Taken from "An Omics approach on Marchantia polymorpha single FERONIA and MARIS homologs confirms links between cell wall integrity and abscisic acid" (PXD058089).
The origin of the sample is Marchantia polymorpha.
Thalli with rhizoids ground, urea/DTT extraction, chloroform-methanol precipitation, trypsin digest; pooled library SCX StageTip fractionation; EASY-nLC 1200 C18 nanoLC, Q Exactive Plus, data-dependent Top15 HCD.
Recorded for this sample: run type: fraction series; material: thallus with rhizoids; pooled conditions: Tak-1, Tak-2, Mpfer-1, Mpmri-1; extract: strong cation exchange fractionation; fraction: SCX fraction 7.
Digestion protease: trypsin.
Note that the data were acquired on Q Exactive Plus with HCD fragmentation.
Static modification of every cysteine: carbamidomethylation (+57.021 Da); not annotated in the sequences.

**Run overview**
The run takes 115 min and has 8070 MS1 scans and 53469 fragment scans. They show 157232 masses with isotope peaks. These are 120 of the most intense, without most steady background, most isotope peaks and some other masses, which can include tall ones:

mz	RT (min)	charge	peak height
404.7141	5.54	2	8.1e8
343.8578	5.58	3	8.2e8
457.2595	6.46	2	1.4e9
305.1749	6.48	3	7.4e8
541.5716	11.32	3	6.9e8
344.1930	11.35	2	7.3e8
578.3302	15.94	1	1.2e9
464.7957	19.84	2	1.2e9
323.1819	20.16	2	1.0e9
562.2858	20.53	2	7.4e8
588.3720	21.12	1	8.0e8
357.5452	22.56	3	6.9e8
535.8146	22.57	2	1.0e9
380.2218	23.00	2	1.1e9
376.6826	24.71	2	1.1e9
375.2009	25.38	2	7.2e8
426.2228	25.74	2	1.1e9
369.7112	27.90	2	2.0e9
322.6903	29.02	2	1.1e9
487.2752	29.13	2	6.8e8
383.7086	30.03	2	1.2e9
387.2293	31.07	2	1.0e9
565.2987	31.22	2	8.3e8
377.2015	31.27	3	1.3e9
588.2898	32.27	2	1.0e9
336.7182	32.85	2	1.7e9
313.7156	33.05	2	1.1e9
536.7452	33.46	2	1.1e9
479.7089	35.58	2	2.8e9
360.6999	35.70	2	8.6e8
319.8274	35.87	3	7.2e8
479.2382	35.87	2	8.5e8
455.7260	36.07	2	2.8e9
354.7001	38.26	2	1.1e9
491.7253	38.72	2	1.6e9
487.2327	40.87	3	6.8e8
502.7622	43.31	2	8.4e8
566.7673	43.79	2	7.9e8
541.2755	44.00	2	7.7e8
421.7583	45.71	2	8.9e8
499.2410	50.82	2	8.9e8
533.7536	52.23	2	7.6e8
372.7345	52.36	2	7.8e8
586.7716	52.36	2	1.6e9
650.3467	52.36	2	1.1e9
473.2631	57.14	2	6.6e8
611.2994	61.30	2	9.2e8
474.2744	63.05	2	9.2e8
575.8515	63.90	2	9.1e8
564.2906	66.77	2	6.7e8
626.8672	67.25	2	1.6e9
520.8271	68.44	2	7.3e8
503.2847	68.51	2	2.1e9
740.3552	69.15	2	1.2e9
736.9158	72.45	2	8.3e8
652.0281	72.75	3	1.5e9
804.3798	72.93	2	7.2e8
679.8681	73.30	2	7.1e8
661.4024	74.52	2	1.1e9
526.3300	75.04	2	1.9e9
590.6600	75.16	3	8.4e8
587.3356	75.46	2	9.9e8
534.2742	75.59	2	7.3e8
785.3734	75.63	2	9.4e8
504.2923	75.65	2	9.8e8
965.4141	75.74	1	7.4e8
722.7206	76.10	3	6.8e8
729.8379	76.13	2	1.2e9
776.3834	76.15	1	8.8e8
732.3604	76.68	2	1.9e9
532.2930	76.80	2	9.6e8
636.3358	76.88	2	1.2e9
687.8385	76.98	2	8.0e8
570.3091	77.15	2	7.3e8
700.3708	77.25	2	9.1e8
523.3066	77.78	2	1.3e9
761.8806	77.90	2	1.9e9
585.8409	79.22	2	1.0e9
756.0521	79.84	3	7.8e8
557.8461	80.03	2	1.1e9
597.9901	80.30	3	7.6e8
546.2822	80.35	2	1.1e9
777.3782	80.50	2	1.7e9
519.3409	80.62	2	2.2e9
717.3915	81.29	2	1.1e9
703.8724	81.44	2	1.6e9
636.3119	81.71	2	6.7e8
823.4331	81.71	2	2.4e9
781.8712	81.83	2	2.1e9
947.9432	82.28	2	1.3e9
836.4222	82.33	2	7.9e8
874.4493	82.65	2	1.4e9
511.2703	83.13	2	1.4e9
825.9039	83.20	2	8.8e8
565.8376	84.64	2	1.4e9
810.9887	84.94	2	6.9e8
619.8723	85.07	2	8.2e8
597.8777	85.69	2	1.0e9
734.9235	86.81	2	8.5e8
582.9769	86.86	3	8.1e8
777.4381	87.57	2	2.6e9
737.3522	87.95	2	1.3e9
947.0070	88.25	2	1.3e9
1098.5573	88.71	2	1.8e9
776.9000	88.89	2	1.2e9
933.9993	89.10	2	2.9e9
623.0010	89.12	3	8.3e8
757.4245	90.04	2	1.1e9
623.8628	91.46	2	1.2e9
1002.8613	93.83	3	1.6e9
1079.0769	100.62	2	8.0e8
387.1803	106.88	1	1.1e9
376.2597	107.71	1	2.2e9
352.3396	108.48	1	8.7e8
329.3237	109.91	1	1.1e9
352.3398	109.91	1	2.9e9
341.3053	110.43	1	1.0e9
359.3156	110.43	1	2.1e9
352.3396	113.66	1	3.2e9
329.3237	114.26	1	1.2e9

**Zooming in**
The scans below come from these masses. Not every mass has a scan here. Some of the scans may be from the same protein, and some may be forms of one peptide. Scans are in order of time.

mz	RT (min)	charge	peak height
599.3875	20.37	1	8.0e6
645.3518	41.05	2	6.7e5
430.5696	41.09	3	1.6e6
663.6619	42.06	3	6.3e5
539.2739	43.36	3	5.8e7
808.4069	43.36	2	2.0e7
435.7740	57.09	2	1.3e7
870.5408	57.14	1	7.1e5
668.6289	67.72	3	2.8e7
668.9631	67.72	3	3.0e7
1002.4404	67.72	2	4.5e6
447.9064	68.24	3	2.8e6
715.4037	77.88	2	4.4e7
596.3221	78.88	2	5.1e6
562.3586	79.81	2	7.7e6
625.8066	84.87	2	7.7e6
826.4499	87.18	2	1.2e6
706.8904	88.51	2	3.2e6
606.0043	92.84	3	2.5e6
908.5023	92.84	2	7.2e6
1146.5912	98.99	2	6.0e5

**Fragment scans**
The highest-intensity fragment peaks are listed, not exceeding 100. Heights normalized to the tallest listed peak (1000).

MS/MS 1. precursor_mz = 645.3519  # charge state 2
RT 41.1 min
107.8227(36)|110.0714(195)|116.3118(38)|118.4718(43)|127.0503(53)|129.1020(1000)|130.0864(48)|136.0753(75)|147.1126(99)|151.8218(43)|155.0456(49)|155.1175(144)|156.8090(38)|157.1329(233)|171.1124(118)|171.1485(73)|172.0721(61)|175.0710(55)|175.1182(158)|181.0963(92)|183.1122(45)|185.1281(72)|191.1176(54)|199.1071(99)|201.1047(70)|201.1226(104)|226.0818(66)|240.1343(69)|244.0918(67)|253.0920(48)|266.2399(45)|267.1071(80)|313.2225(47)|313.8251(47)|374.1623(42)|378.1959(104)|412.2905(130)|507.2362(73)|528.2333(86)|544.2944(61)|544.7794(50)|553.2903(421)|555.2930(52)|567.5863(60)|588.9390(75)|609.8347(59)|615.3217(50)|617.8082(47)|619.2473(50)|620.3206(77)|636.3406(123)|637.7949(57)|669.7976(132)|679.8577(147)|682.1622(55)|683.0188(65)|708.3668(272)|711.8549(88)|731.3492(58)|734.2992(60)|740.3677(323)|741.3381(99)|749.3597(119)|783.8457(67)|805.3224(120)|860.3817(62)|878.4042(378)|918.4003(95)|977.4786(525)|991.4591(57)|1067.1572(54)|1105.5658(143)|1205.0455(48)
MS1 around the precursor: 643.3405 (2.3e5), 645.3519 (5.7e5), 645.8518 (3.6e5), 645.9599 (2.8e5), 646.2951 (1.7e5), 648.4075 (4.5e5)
Likeliest peptide: ALKVEELEGSSK
Confidence in the match: high
Ions assigned:
y1-18	129.10
y1-17	130.09
y1	147.11
a2	157.13
b2	185.13
b3	313.22
y4	378.20
b4	412.29
y5	507.24
y10-18^2	544.29
y10-17^2	544.78
y10^2	553.29
y11^2	609.83
y6	620.32
parent-18^2	636.34
y7-18	731.35
y7	749.36
y8	878.40
y9	977.48
y10	1105.57

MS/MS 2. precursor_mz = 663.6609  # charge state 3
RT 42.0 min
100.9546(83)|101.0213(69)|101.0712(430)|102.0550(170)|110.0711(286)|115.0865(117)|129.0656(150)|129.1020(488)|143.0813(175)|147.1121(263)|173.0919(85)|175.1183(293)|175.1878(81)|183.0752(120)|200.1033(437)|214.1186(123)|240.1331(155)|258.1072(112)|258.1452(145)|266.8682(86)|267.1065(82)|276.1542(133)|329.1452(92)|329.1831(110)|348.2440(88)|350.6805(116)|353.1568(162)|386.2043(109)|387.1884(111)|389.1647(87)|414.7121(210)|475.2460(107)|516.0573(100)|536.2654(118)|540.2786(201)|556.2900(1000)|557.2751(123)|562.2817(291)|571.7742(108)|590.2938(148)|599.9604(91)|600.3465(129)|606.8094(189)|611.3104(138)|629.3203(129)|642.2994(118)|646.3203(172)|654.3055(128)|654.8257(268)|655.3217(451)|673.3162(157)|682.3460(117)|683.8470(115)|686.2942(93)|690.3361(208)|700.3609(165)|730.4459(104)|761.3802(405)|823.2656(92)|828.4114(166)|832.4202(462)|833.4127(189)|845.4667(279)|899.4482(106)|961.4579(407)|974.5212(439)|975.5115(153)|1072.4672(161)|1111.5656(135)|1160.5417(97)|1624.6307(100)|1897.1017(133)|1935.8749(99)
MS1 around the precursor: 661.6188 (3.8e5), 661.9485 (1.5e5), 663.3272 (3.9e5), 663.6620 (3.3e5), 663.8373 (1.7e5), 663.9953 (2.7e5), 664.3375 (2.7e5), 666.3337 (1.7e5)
Likeliest peptide: EKASAAAAQAQEAAQSAQEK selected as M+1
Confidence in the match: high
Ions assigned:
Imm-Q	101.07
a1	102.06
y1-18	129.10
y1	147.11
internal AAA	214.12
b2-18	240.13
b2	258.15
y2	276.15
internal AQE	329.15
b3	329.18
b8^2	350.68
y3-18	386.20
y3-17	387.19
b9^2	414.71
y4	475.25
y10-18^2	536.27
b6-18	540.28
y5	562.28
y11-18^2	571.77
b7-18	611.31
b7	629.32
y6-17	673.32
b8-18	682.35
y6	690.34
b8	700.36
y7	761.38
b9	828.41
y8	832.42
b10	899.45
y9	961.46
y11	1160.54

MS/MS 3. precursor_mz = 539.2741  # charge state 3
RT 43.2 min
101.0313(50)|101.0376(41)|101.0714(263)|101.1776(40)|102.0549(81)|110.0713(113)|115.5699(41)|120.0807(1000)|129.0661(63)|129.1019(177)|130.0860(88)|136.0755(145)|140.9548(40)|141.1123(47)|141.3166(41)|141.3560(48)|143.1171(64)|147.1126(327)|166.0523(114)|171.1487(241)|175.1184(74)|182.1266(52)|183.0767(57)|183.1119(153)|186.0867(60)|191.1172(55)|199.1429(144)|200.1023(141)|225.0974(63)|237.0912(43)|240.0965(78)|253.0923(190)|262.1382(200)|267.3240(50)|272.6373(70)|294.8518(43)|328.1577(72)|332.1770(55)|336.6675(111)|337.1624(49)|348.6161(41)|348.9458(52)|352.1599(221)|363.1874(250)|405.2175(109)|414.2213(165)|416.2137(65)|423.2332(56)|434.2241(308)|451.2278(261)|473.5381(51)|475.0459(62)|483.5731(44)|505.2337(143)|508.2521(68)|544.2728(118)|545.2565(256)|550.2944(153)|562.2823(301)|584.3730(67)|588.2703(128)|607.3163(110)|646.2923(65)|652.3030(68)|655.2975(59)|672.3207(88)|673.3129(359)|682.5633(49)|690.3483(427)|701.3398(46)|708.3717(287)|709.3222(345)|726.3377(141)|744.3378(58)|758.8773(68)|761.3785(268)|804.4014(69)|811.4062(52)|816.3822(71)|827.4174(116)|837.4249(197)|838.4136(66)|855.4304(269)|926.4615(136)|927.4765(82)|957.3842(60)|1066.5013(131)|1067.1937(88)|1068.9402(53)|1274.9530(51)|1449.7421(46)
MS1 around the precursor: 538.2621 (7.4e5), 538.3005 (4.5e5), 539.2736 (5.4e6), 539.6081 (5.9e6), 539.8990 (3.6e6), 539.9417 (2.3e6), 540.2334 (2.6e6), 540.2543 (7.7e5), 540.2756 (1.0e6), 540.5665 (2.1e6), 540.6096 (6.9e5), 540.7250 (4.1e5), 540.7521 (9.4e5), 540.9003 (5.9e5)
Likeliest peptide: VVDHVGTFAQQATDK
Confidence in the match: high
Ions assigned:
Imm-Q	101.07
Imm-H	110.07
Imm-F	120.08
y1-18	129.10
y1-17	130.09
y1	147.11
a2	171.15
b2	199.14
internal AQ	200.10
internal DH-28	225.10
internal DH	253.09
y2	262.14
y5-18^2	272.64
internal AQQ	328.16
y6-18^2	336.67
y6-17^2	337.16
internal VDH	352.16
y3	363.19
y4-18	416.21
a4	423.23
y4	434.22
b4	451.23
y5-18	544.27
y5-17	545.26
b5	550.29
y5	562.28
b6	607.32
y6-18	672.32
y6-17	673.31
y6	690.35
b7	708.37
b14-18^2	726.34
y7-17	744.34
y14^2	758.88
y7	761.38
b8-18	837.42
b8	855.43
b9	926.46
y10	1066.50

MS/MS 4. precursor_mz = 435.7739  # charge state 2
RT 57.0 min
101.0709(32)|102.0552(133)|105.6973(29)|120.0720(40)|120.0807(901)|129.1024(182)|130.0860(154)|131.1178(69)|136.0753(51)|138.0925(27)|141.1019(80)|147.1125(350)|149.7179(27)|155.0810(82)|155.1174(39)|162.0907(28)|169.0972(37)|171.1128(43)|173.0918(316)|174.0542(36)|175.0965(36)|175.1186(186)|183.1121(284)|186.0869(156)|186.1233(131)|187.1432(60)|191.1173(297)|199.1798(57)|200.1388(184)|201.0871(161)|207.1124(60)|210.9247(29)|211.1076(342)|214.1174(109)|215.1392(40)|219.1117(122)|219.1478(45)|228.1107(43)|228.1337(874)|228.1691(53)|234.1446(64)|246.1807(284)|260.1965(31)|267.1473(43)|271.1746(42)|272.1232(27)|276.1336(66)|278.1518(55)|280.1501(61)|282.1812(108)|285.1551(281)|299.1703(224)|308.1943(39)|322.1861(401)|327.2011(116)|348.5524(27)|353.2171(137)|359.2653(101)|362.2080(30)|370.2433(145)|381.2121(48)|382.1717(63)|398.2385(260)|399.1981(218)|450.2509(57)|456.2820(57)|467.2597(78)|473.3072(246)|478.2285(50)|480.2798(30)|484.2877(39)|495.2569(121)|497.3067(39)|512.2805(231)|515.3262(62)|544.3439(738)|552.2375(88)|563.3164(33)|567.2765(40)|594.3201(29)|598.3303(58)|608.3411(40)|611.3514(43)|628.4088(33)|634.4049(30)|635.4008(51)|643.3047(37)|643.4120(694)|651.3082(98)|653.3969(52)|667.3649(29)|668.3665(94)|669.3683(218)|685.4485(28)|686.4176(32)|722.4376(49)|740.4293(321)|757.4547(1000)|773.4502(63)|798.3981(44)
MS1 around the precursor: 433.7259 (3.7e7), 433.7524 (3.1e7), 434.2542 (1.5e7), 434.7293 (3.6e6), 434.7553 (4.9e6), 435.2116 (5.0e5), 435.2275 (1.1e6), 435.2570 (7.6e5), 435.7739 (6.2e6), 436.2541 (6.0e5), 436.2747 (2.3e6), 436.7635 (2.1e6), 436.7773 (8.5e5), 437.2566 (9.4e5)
Likeliest peptide: LNVANIVK
Confidence in the match: fairly high
Ions assigned:
y1-18	129.10
y1-17	130.09
y1	147.11
internal VA	171.11
internal AN	186.09
internal NV-28	186.12
a2	200.14
b2-17	211.11
internal NV	214.12
b2	228.13
y2-18	228.17
y2	246.18
internal NVA	285.16
internal ANI	299.17
b3	327.20
y3	359.27
a4	370.24
b4-17	381.21
b4	398.24
internal NVAN	399.20
y4-17	456.28
y4	473.31
a5	484.29
b5-17	495.26
b5	512.28
y5	544.34
b6-17	608.34
y6	643.41
y7-17	740.43
y7	757.45

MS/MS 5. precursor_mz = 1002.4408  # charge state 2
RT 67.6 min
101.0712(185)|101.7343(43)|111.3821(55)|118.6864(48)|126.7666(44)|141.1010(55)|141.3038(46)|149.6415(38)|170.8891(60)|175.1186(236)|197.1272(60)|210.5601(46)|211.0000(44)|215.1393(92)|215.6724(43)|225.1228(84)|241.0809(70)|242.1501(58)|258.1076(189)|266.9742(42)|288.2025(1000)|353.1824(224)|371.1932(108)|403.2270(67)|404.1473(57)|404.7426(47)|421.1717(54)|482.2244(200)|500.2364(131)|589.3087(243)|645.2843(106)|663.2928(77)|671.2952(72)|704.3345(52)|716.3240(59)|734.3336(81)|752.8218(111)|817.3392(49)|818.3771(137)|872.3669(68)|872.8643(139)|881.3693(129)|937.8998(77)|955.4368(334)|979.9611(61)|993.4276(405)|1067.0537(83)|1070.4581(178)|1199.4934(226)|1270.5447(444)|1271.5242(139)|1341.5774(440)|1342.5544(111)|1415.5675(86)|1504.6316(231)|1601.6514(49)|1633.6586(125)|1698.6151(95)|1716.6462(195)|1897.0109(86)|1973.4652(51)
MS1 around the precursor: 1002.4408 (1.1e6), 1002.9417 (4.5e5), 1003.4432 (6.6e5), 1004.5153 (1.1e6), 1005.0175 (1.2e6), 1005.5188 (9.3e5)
Likeliest peptide: ELQEYAAEDHNDWDIR
Confidence in the match: high
Ions assigned:
Imm-Q	101.07
y1	175.12
a2	215.14
b2-18	225.12
internal LQ	242.15
internal QE	258.11
y2	288.20
b3-18	353.18
b3	371.19
y3	403.23
internal QEY	421.17
b4-18	482.22
b4	500.24
y4	589.31
b5-18	645.28
b5	663.29
y11^2	671.30
y5	704.33
b6-18	716.32
b6	734.33
y12^2	752.82
y13^2	817.34
y6	818.38
y14-18^2	872.37
y14-17^2	872.86
y14^2	881.37
y7	955.44
parent-18^2	993.43
y8	1070.46
y9	1199.49
y10	1270.54
y11	1341.58
b12	1415.57
y12	1504.63
b13	1601.65
y13	1633.66
b14	1716.65

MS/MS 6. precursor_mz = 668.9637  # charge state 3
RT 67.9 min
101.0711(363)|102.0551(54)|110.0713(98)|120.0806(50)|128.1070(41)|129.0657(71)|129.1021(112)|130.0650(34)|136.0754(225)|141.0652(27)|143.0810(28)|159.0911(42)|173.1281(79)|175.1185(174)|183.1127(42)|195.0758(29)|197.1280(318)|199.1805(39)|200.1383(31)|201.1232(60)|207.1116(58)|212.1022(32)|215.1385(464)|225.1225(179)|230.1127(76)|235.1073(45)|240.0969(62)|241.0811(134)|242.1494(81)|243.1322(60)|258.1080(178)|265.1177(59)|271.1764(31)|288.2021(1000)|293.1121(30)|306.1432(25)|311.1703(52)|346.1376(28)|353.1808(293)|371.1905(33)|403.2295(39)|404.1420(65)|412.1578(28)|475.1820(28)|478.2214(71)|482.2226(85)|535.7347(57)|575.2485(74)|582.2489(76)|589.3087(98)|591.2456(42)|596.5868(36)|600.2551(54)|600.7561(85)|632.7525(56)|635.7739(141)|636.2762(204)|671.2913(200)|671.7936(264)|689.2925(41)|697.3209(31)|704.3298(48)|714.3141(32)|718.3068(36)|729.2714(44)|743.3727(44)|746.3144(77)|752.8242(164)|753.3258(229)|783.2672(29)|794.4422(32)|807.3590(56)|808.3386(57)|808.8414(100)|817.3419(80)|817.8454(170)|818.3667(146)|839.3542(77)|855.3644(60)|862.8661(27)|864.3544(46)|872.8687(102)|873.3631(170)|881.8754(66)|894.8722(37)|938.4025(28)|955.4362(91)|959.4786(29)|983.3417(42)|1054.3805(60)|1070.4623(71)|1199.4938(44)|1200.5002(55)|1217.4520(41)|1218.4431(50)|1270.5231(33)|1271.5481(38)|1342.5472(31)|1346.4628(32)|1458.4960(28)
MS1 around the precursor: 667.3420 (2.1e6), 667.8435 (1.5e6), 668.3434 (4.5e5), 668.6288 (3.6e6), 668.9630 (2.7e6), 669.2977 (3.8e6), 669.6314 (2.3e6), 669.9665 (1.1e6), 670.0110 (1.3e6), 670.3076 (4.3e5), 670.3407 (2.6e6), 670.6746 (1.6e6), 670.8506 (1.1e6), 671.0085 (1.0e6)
Likeliest peptide: ELQEYAAEDHNDWDIR selected as M+1
Confidence in the match: high
Ions assigned:
Imm-Q	101.07
a1	102.06
Imm-H	110.07
Imm-Y	136.08
internal AA	143.08
Imm-W	159.09
y1	175.12
internal YA-28	207.11
a2	215.14
b2-18	225.12
internal QE-28	230.11
internal YA	235.11
internal QE-18	240.10
internal LQ	242.15
b2	243.13
internal QE	258.11
internal EY-28	265.12
y2-17	271.18
y2	288.20
internal EY	293.11
internal YAA	306.14
b3-18	353.18
b3	371.19
y3	403.23
y7^2	478.22
b4-18	482.22
y8^2	535.73
y4	589.31
y9-18^2	591.25
y9^2	600.26
y9^2 isotope	600.76
y10^2	635.77
y10^2 isotope	636.28
y11^2	671.29
y11^2 isotope	671.79
y5	704.33
y12^2	752.82
y12^2 isotope	753.33
y13-18^2	808.34
y13-18^2 isotope	808.84
y13^2	817.34
y13^2 isotope	817.85
y14-17^2	872.87
y14-17^2 isotope	873.36
y7-17	938.40
y7	955.44
y8	1070.46
y9	1199.49
y9 isotope	1200.50

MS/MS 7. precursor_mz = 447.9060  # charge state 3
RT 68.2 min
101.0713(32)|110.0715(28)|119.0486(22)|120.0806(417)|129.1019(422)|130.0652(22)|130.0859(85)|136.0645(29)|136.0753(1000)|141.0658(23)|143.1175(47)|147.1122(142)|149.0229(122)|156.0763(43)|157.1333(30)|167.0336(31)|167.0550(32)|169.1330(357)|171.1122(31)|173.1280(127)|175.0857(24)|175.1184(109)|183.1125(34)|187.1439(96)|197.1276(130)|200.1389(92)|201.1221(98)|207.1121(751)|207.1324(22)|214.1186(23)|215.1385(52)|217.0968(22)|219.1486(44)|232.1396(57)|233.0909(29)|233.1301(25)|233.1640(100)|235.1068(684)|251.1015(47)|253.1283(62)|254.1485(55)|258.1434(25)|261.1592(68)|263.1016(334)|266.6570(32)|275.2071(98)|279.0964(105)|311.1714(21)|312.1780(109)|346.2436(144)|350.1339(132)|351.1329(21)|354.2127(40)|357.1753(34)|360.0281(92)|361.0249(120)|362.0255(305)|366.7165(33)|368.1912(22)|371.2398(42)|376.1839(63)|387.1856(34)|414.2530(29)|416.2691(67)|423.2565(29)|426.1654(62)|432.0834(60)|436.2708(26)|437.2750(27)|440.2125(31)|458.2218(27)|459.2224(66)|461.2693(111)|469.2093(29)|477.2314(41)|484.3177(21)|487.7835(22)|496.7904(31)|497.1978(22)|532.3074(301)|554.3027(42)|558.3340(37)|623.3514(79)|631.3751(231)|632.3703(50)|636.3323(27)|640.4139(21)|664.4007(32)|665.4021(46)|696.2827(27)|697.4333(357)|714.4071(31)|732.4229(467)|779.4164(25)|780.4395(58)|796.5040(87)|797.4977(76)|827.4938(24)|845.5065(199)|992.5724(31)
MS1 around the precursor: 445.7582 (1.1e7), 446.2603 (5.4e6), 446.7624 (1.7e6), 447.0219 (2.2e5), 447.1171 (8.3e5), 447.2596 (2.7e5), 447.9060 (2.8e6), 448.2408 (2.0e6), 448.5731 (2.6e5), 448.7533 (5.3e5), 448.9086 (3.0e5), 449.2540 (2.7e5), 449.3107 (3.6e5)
Likeliest peptide: AYDFLTVADAKK
Confidence in the match: high
Ions assigned:
Imm-F	120.08
y1-18	129.10
y1-17	130.09
Imm-Y	136.08
internal VA-28	143.12
y1	147.11
internal VA	171.11
internal TV-28	173.13
internal TV-18	183.11
internal LT-28	187.14
internal LT-18	197.13
internal AK	200.14
internal TV	201.12
a2	207.11
internal LT	215.14
b2-18	217.10
internal FL-28	233.16
b2	235.11
internal YD-28	251.10
y5-17^2	258.14
internal FL	261.16
internal DF	263.10
y5^2	266.66
y2	275.21
internal YD	279.10
y3	346.24
b3	350.13
internal VADA	357.18
y7^2	366.72
internal DFL	376.18
internal TVAD	387.19
y8-18^2	414.25
y8^2	423.26
internal YDF	426.17
y4	461.27
a4	469.21
internal DFLT	477.23
y9-18^2	487.78
y9^2	496.79
b4	497.20
y5	532.31
y10^2	554.30
y6	631.38
y7-18	714.41
y7	732.42
y8-18	827.49
y8	845.51
y9	992.57

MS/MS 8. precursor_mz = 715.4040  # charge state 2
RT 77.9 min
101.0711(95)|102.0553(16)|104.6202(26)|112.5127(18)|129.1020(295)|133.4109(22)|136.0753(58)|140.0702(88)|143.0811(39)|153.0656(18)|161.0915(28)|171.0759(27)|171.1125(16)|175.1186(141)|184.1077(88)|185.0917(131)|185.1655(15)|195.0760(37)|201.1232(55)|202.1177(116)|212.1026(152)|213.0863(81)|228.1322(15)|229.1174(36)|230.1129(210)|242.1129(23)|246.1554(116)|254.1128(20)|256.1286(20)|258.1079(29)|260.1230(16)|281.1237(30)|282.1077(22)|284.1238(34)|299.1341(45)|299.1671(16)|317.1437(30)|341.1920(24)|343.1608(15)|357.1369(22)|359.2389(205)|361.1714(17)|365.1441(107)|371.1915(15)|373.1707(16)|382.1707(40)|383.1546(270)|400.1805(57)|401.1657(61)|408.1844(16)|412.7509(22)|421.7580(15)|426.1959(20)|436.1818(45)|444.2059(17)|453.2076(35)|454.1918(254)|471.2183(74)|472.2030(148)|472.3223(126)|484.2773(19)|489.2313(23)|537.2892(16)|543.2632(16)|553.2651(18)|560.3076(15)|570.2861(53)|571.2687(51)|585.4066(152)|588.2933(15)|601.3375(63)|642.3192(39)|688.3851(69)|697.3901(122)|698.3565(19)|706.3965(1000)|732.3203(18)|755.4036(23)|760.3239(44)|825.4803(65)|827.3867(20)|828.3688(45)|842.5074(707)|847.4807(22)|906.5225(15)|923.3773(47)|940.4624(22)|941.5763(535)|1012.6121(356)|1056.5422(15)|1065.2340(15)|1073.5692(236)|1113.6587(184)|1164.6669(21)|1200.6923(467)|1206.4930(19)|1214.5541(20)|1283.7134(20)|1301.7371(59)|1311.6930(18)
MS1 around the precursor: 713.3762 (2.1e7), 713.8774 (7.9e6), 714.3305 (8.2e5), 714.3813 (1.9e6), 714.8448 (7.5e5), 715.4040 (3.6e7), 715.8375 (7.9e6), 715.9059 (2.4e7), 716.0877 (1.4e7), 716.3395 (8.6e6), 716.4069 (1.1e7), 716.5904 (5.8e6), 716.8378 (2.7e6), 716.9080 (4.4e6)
Likeliest peptide: QTSTAVQELILAR
Confidence in the match: high
Ions assigned:
a1	101.07
Imm-E	102.06
internal AV	171.11
y1	175.12
a2	202.12
b2-18	212.10
b2-17	213.09
internal VQ	228.13
b2	230.11
internal STA-18	242.11
y2	246.16
internal QE	258.11
internal STA	260.12
b3-18	299.13
b3	317.14
y3	359.24
internal TSTA	361.17
internal QEL	371.19
b4-18	400.18
b4-17	401.17
y7-18^2	412.75
y7^2	421.76
b5-18	471.22
b5-17	472.20
y4	472.32
internal QELI	484.28
b5	489.23
b6-18	570.29
b6-17	571.27
y5	585.41
b6	588.29
parent-18^2	706.40
y7-17	825.48
b8-18	827.39
b8-17	828.37
y7	842.51
b9-18	940.46
y8	941.58
y9	1012.61
y10	1113.66
y11	1200.69
y12	1301.74
Probable second peptide in the scan: YDSTHGVYPGEVEVIDENTLSVDGHK, 4+, precursor 715.84. Ions: y3 341.19, y6 642.32, y7 755.40, b7 760.32, y11 1214.55

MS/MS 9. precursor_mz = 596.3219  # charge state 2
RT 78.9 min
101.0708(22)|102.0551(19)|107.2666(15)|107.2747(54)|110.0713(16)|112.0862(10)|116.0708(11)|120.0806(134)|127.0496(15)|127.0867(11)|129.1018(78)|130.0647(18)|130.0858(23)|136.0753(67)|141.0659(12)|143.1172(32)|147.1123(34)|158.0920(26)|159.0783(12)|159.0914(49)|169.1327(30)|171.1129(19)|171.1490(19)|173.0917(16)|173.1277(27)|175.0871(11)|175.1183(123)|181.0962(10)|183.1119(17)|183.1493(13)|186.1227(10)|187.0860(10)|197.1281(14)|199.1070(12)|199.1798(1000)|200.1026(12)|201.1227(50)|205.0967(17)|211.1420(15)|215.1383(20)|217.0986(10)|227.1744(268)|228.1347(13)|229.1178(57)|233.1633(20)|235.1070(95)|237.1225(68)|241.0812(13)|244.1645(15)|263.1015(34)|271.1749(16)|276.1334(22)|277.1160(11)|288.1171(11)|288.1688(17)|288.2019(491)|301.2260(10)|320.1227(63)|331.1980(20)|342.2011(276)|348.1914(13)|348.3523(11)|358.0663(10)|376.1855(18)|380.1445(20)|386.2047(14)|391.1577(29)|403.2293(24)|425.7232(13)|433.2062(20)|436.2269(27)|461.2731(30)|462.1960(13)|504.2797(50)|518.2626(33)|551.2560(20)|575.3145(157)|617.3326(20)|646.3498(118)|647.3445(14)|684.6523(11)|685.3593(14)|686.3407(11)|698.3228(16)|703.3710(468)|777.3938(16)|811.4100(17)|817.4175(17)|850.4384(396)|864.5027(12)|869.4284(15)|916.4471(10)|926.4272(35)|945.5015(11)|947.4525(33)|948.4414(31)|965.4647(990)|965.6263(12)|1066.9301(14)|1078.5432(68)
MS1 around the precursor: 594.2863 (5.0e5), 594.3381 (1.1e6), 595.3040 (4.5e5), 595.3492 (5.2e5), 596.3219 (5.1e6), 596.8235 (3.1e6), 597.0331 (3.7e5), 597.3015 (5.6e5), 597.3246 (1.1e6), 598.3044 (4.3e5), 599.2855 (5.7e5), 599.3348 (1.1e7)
Likeliest peptide: LIDFGAATDLR
Confidence in the match: high
Ions assigned:
Imm-R-17	112.09
Imm-F	120.08
y1-17	158.09
internal AT	173.09
y1	175.12
a2	199.18
internal GAA	200.10
internal ID-28	201.12
internal FG	205.10
b2	227.17
internal ID	229.12
internal DF-28	235.11
internal DF	263.10
y2-17	271.17
internal FGA	276.13
internal ATD	288.12
y2	288.20
internal DFG	320.12
b3	342.20
internal IDF	376.19
y3-17	386.20
internal DFGA	391.16
y3	403.23
y8^2	425.72
internal IDFG	433.21
y4	504.28
y5	575.31
b6	617.33
y6	646.35
y7-18	685.36
y7-17	686.34
y7	703.37
y8	850.44
y9-18	947.45
y9-17	948.44
y9	965.46
y10	1078.54

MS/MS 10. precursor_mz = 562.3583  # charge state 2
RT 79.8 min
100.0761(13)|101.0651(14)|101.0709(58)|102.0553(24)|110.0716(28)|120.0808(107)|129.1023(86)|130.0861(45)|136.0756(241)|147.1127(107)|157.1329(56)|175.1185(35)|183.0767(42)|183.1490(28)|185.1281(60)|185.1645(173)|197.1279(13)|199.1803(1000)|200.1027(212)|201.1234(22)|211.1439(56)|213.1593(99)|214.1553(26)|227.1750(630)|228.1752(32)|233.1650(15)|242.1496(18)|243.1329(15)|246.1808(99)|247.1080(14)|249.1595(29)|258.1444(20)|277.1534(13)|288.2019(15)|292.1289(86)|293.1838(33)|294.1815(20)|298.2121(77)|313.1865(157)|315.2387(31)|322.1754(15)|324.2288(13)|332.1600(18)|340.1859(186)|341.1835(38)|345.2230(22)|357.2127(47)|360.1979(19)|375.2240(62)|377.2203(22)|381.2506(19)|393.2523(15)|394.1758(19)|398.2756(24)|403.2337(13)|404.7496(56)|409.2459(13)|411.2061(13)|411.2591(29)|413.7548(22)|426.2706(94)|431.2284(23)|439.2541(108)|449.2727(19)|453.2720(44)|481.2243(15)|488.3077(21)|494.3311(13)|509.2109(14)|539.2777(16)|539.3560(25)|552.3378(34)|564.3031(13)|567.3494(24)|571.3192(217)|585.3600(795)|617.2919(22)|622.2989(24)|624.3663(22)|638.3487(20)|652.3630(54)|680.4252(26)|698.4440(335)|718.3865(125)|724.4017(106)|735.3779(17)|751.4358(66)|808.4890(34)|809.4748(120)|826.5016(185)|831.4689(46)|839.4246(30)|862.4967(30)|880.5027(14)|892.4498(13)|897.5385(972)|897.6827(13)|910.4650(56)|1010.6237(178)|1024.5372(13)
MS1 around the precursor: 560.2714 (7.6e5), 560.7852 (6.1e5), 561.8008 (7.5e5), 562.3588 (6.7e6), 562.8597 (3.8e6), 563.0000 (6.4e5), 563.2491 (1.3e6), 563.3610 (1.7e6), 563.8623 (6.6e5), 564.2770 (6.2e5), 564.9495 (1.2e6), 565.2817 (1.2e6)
Likeliest peptide: ILAQLPLEVK
Confidence in the match: high
Ions assigned:
Imm-Q	101.07
Imm-E	102.06
y1-18	129.10
y1-17	130.09
y1	147.11
internal LA-28	157.13
internal LP-28	183.15
internal LA	185.13
a2	199.18
internal AQ	200.10
internal LP	211.14
internal QL-28	214.16
b2	227.18
internal QL	242.15
internal LE	243.13
y2	246.18
y5^2	293.18
b3	298.21
internal LAQ	313.19
internal PLE-18	322.18
internal LPL	324.23
internal PLE	340.19
y3-18	357.21
y3	375.22
a4	398.28
y7-18^2	404.75
b4-17	409.25
y7^2	413.75
b4	426.27
internal PLEV	439.25
y8^2	449.27
internal LPLE	453.27
y4	488.31
b5	539.36
y5-18	567.35
y5	585.36
y6	698.44
y7-18	808.49
y7-17	809.47
y7	826.50
y8	897.54
y9	1010.62
Probable second peptide in the scan: VLADPSFVFK, 2+, precursor 561.81. Ions: b2 213.16, y2 294.18, y3 393.25, y6 724.40, y7 839.42, y8 910.47

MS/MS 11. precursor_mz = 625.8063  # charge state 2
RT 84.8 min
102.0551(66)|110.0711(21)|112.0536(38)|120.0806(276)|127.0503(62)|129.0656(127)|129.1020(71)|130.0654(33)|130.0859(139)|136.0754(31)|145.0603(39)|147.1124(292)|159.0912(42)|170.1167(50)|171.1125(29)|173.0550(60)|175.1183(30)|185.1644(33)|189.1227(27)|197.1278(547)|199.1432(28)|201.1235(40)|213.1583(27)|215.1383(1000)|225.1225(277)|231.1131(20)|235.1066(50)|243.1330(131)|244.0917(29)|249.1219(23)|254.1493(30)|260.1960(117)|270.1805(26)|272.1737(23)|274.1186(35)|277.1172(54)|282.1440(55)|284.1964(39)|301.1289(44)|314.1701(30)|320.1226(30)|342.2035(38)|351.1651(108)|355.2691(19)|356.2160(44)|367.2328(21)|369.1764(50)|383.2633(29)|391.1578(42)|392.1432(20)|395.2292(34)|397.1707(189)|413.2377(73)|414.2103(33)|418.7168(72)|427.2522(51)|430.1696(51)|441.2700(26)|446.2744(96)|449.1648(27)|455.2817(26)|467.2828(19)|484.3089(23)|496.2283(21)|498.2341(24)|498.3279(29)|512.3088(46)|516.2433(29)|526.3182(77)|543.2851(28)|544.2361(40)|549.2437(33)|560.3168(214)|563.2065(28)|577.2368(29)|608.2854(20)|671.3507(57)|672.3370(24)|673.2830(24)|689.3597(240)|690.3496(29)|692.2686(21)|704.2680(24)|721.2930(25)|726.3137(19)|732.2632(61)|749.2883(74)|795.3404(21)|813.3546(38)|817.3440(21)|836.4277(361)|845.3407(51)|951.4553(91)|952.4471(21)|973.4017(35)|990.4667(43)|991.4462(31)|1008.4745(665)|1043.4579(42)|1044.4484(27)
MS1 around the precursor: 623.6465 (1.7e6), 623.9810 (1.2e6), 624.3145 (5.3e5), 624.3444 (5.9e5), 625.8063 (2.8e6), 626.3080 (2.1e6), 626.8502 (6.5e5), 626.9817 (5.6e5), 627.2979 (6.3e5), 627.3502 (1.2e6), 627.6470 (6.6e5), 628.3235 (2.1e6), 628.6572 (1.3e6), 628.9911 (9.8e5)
Likeliest peptide: EIGDFENWIK
Confidence in the match: high
Ions assigned:
a1	102.06
Imm-F	120.08
y1-18	129.10
y1-17	130.09
internal GD-28	145.06
y1	147.11
Imm-W	159.09
internal IG	171.11
internal GD	173.06
a2	215.14
b2-18	225.12
b2	243.13
internal EN	244.09
internal FE-28	249.12
y2	260.20
internal FE	277.12
b3-18	282.14
internal NW	301.13
internal GDF	320.12
internal FEN	391.16
internal DFE	392.14
b4-18	397.17
internal NWI	414.21
y6^2	418.72
internal ENW	430.17
y3	446.27
internal GDFE	449.16
y8-17^2	496.23
y4-17	543.29
b5-18	544.24
y4	560.32
internal FENW	577.24
y5-18	671.35
y5-17	672.34
b6-18	673.28
y5	689.36
y6	836.43
y7	951.46
b8-18	973.40
y8-18	990.47
y8-17	991.45
y8	1008.47

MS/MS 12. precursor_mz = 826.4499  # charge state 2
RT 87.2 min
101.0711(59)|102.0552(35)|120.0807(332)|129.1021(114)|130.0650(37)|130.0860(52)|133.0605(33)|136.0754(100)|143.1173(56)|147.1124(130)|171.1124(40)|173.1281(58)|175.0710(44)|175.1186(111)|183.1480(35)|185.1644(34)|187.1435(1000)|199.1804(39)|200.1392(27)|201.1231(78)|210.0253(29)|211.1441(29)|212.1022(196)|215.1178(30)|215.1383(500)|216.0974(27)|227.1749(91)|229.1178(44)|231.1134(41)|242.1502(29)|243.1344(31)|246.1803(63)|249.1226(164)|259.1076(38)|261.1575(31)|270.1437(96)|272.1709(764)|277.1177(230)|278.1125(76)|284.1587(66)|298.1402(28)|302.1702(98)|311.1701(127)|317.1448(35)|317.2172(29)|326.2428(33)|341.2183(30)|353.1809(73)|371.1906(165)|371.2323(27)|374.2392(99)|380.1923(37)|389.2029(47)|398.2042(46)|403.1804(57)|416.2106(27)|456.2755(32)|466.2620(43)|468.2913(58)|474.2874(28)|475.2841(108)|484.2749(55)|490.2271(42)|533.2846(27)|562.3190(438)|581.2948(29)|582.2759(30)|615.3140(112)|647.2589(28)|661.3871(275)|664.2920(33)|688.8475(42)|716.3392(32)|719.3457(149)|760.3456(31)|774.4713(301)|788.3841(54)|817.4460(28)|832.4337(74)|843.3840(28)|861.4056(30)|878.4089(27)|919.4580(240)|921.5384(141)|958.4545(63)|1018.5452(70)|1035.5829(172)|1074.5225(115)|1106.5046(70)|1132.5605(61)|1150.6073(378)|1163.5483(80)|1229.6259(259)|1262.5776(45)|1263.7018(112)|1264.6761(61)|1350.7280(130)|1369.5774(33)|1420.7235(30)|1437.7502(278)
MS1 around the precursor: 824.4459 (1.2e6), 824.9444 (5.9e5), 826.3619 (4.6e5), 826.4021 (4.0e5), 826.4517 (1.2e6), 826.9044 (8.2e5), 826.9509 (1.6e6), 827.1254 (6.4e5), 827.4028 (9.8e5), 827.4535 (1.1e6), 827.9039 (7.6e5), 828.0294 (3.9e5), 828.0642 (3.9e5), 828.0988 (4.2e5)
Likeliest peptide: TLSSLDNFLVSTGAVK
Confidence in the match: high
Ions assigned:
Imm-F	120.08
y1-18	129.10
y1-17	130.09
internal AV-28	143.12
y1	147.11
internal AV	171.11
internal LS-28	173.13
internal SS	175.07
a2	187.14
internal LS	201.12
b2	215.14
internal LD	229.12
y2	246.18
internal FL	261.16
b3-18	284.16
b3	302.17
internal STGA	317.14
y3	317.22
b4-18	371.19
y4	374.24
b4	389.20
internal SSLD	403.18
y5	475.28
b5-18	484.27
internal LDNF	490.23
y6	562.32
y7	661.39
y8	774.47
parent-18^2	817.45
y9	921.54
y10-17	1018.55
y10	1035.58
y11	1150.61
y12	1263.70
y13	1350.73
y14-17	1420.72
y14	1437.75
Probable second peptide in the scan: EFFPNVSIGFQDPR, 2+, precursor 826.91. Ions: y1 175.12, y2 272.17, b2 277.12, y6 719.35, y7 832.43, y8 919.46, y11 1229.63

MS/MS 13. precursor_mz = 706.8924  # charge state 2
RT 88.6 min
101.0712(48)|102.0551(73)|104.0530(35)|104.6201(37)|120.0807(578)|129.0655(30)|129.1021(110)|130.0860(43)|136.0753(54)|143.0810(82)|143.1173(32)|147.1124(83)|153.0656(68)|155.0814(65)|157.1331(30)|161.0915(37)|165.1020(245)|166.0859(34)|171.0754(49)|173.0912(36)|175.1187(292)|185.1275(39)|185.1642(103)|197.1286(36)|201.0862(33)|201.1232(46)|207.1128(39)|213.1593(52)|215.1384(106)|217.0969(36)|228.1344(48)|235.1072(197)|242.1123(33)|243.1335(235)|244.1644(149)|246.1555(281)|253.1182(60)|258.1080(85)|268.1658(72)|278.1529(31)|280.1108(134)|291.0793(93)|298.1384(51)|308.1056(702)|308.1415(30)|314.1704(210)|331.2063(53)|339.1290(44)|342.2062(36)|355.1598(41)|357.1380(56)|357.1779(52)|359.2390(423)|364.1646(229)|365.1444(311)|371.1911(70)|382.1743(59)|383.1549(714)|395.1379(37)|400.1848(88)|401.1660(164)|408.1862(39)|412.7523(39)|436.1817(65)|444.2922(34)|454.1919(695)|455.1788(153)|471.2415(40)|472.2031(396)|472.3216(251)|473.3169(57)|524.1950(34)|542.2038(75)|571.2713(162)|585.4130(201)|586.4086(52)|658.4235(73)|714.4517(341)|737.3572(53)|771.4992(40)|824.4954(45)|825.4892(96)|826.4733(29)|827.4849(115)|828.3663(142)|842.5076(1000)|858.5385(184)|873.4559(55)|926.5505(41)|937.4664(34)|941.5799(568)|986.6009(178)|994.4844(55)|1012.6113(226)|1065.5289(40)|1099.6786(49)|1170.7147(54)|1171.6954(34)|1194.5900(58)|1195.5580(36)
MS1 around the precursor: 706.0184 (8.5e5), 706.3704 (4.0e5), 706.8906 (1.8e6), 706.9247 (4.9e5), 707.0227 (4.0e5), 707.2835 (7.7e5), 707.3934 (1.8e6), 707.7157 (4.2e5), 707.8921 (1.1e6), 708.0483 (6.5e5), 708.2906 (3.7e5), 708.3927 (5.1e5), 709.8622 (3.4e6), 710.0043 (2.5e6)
Against scan 8, this peptide measures about 17.02 Da lighter. Shared peaks include scan 8's y1, y2, y3, y4, y5, y7, y8 and y9. Shifted by that mass: that scan's b5 to 472.20, b6 to 571.27.
Likeliest peptide: (pyro)-QTSTAVQELILAR
Confidence in the match: high
Ions assigned:
Imm-Q	101.07
Imm-E	102.06
internal TA-18	155.08
internal LA-28	157.13
internal TA	173.09
y1	175.12
internal LA	185.13
internal EL-28	215.14
internal VQ	228.13
internal EL	243.13
y2	246.16
internal QE	258.11
internal VQE	357.18
y3	359.24
internal QEL	371.19
b4-18	383.15
b4	401.17
y7-18^2	412.75
b5-18	454.19
b5-17	455.18
b5	472.20
y4	472.32
b6	571.27
y5	585.41
y6	714.45
y7-18	824.50
y7-17	825.49
b8	828.37
y7	842.51
y8	941.58
y9	1012.61

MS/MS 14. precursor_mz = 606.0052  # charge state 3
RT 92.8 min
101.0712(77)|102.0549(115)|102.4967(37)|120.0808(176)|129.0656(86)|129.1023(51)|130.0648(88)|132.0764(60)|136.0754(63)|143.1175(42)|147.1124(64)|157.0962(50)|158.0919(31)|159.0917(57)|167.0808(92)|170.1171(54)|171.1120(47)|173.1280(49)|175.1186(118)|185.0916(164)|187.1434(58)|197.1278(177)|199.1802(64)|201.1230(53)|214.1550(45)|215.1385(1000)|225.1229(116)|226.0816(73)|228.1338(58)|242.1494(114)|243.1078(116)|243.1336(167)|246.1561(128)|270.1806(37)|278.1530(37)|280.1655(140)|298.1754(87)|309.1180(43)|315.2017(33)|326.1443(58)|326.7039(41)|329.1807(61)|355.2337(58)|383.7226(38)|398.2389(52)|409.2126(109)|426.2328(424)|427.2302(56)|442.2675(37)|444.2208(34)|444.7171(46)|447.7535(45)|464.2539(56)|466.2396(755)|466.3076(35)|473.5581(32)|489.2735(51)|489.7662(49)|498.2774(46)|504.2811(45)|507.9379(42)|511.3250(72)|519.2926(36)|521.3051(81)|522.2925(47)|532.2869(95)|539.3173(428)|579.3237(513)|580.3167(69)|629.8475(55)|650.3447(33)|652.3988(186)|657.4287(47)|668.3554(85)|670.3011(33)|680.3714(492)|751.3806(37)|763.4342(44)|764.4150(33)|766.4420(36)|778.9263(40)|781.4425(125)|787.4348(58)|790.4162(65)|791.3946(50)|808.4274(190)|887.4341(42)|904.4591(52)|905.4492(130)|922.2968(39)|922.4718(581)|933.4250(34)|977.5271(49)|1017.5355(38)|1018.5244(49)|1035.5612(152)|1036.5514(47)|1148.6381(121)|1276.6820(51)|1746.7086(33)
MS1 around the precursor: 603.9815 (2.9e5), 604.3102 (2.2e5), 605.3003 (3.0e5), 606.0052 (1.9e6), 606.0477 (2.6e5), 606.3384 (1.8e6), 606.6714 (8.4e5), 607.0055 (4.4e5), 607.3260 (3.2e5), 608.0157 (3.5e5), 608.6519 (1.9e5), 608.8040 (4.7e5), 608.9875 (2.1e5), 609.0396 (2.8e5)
Likeliest peptide: EIPSLQLINQTLGYAR
Confidence in the match: high
Ions assigned:
Imm-Q	101.07
a1	102.05
Imm-Y	136.08
internal LG-28	143.12
internal PS-28	157.10
y1-17	158.09
internal PS-18	167.08
internal LG	171.11
internal SL-28	173.13
y1	175.12
internal PS	185.09
internal SL	201.12
internal LQ-28	214.16
a2	215.14
b2-18	225.12
internal IN	228.13
internal LQ	242.15
internal NQ	243.11
b2	243.13
y2	246.16
internal IPS-18	280.17
internal IPS	298.18
internal SLQ	329.18
internal LQL	355.23
internal PSLQ	426.23
internal SLQL	442.27
y4	466.24
b5-18	522.29
internal PSLQL	539.32
y5	579.32
y11-18^2	629.85
b6-18	650.34
internal PSLQLI	652.40
b6	668.36
y6	680.37
b7-18	763.43
b7-17	764.42
y14-17^2	778.93
b7	781.44
y14^2	787.43
y7-18	790.42
y7-17	791.39
y7	808.43
y8-18	904.46
y8-17	905.45
y8	922.47
y9-18	1017.54
y9-17	1018.52
y9	1035.56
y10	1148.64

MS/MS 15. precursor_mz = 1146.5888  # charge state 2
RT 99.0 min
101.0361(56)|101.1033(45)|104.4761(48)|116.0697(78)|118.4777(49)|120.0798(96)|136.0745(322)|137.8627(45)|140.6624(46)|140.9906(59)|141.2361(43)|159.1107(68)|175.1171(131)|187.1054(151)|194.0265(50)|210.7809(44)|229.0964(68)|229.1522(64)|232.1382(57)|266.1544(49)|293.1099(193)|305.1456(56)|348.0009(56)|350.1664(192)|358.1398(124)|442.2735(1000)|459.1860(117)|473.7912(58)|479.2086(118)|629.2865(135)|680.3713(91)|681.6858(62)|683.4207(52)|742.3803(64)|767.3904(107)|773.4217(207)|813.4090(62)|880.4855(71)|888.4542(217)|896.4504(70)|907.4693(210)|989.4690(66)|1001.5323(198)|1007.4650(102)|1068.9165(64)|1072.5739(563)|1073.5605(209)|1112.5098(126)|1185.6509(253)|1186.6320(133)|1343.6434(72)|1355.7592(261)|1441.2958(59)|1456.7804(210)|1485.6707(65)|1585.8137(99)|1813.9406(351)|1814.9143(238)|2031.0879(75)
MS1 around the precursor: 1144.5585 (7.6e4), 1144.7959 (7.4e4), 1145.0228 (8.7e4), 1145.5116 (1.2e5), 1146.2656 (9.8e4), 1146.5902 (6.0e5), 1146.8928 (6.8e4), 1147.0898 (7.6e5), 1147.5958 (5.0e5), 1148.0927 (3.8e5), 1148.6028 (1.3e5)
Likeliest peptide: no confident match

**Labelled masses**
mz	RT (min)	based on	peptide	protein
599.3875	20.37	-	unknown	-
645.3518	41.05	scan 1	ALKVEELEGSSK	Protein kinase domain-containing protein (A0A176VYQ2)
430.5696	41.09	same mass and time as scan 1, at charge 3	ALKVEELEGSSK	Protein kinase domain-containing protein (A0A176VYQ2)
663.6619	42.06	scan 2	EKASAAAAQAQEAAQSAQEK selected as M+1	Uncharacterized protein (A0A176WA71)
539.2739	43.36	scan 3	VVDHVGTFAQQATDK	Uncharacterized protein (A0A176WA71)
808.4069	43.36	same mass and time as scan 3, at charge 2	VVDHVGTFAQQATDK	Uncharacterized protein (A0A176WA71)
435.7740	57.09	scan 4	LNVANIVK	Uncharacterized protein (A0A176WA71)
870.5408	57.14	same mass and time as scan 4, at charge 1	LNVANIVK	Uncharacterized protein (A0A176WA71)
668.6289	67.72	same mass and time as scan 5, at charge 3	ELQEYAAEDHNDWDIR	PCI domain-containing protein (A0A176VU50)
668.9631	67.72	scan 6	ELQEYAAEDHNDWDIR selected as M+1	PCI domain-containing protein (A0A176VU50)
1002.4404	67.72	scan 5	ELQEYAAEDHNDWDIR	PCI domain-containing protein (A0A176VU50)
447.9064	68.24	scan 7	AYDFLTVADAKK	PCI domain-containing protein (A0A176VU50)
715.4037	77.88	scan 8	QTSTAVQELILAR	PCI domain-containing protein (A0A176VU50)
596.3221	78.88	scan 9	LIDFGAATDLR	Protein kinase domain-containing protein (A0A176VYQ2)
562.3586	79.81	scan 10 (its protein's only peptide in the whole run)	ILAQLPLEVK	Dephospho-CoA kinase (A0A176W778) (rests on one peptide)
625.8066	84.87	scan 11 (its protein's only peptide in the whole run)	EIGDFENWIK	Biogenesis of lysosome-related organelles complex 1 subunit 1 (A0A176VUQ8) (rests on one peptide)
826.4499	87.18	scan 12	TLSSLDNFLVSTGAVK	DUF4336 domain-containing protein (A0A176WFN8)
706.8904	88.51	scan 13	(pyro)-QTSTAVQELILAR	PCI domain-containing protein (A0A176VU50)
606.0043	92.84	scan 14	EIPSLQLINQTLGYAR	PCI domain-containing protein (A0A176VU50)
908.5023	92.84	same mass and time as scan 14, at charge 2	EIPSLQLINQTLGYAR	PCI domain-containing protein (A0A176VU50)
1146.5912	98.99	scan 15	unknown	-

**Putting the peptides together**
- Scans 1 and 9: 2 peptides of Protein kinase domain-containing protein (AXG93_1543s1170, A0A176VYQ2). These scans cover residues 202-213 and 359-369 of its 504 residues.
- Scans 2, 3 and 4: 3 peptides of Uncharacterized protein (AXG93_773s1690, A0A176WA71). These scans cover residues 48-55, 72-86 and 217-236 of its 310 residues.
- Scans 5, 6, 7, 8, 13 and 14: 4 peptides of PCI domain-containing protein (AXG93_1217s1130, A0A176VU50). These scans cover residues 50-62, 194-205, 214-229 and 246-261 of its 267 residues.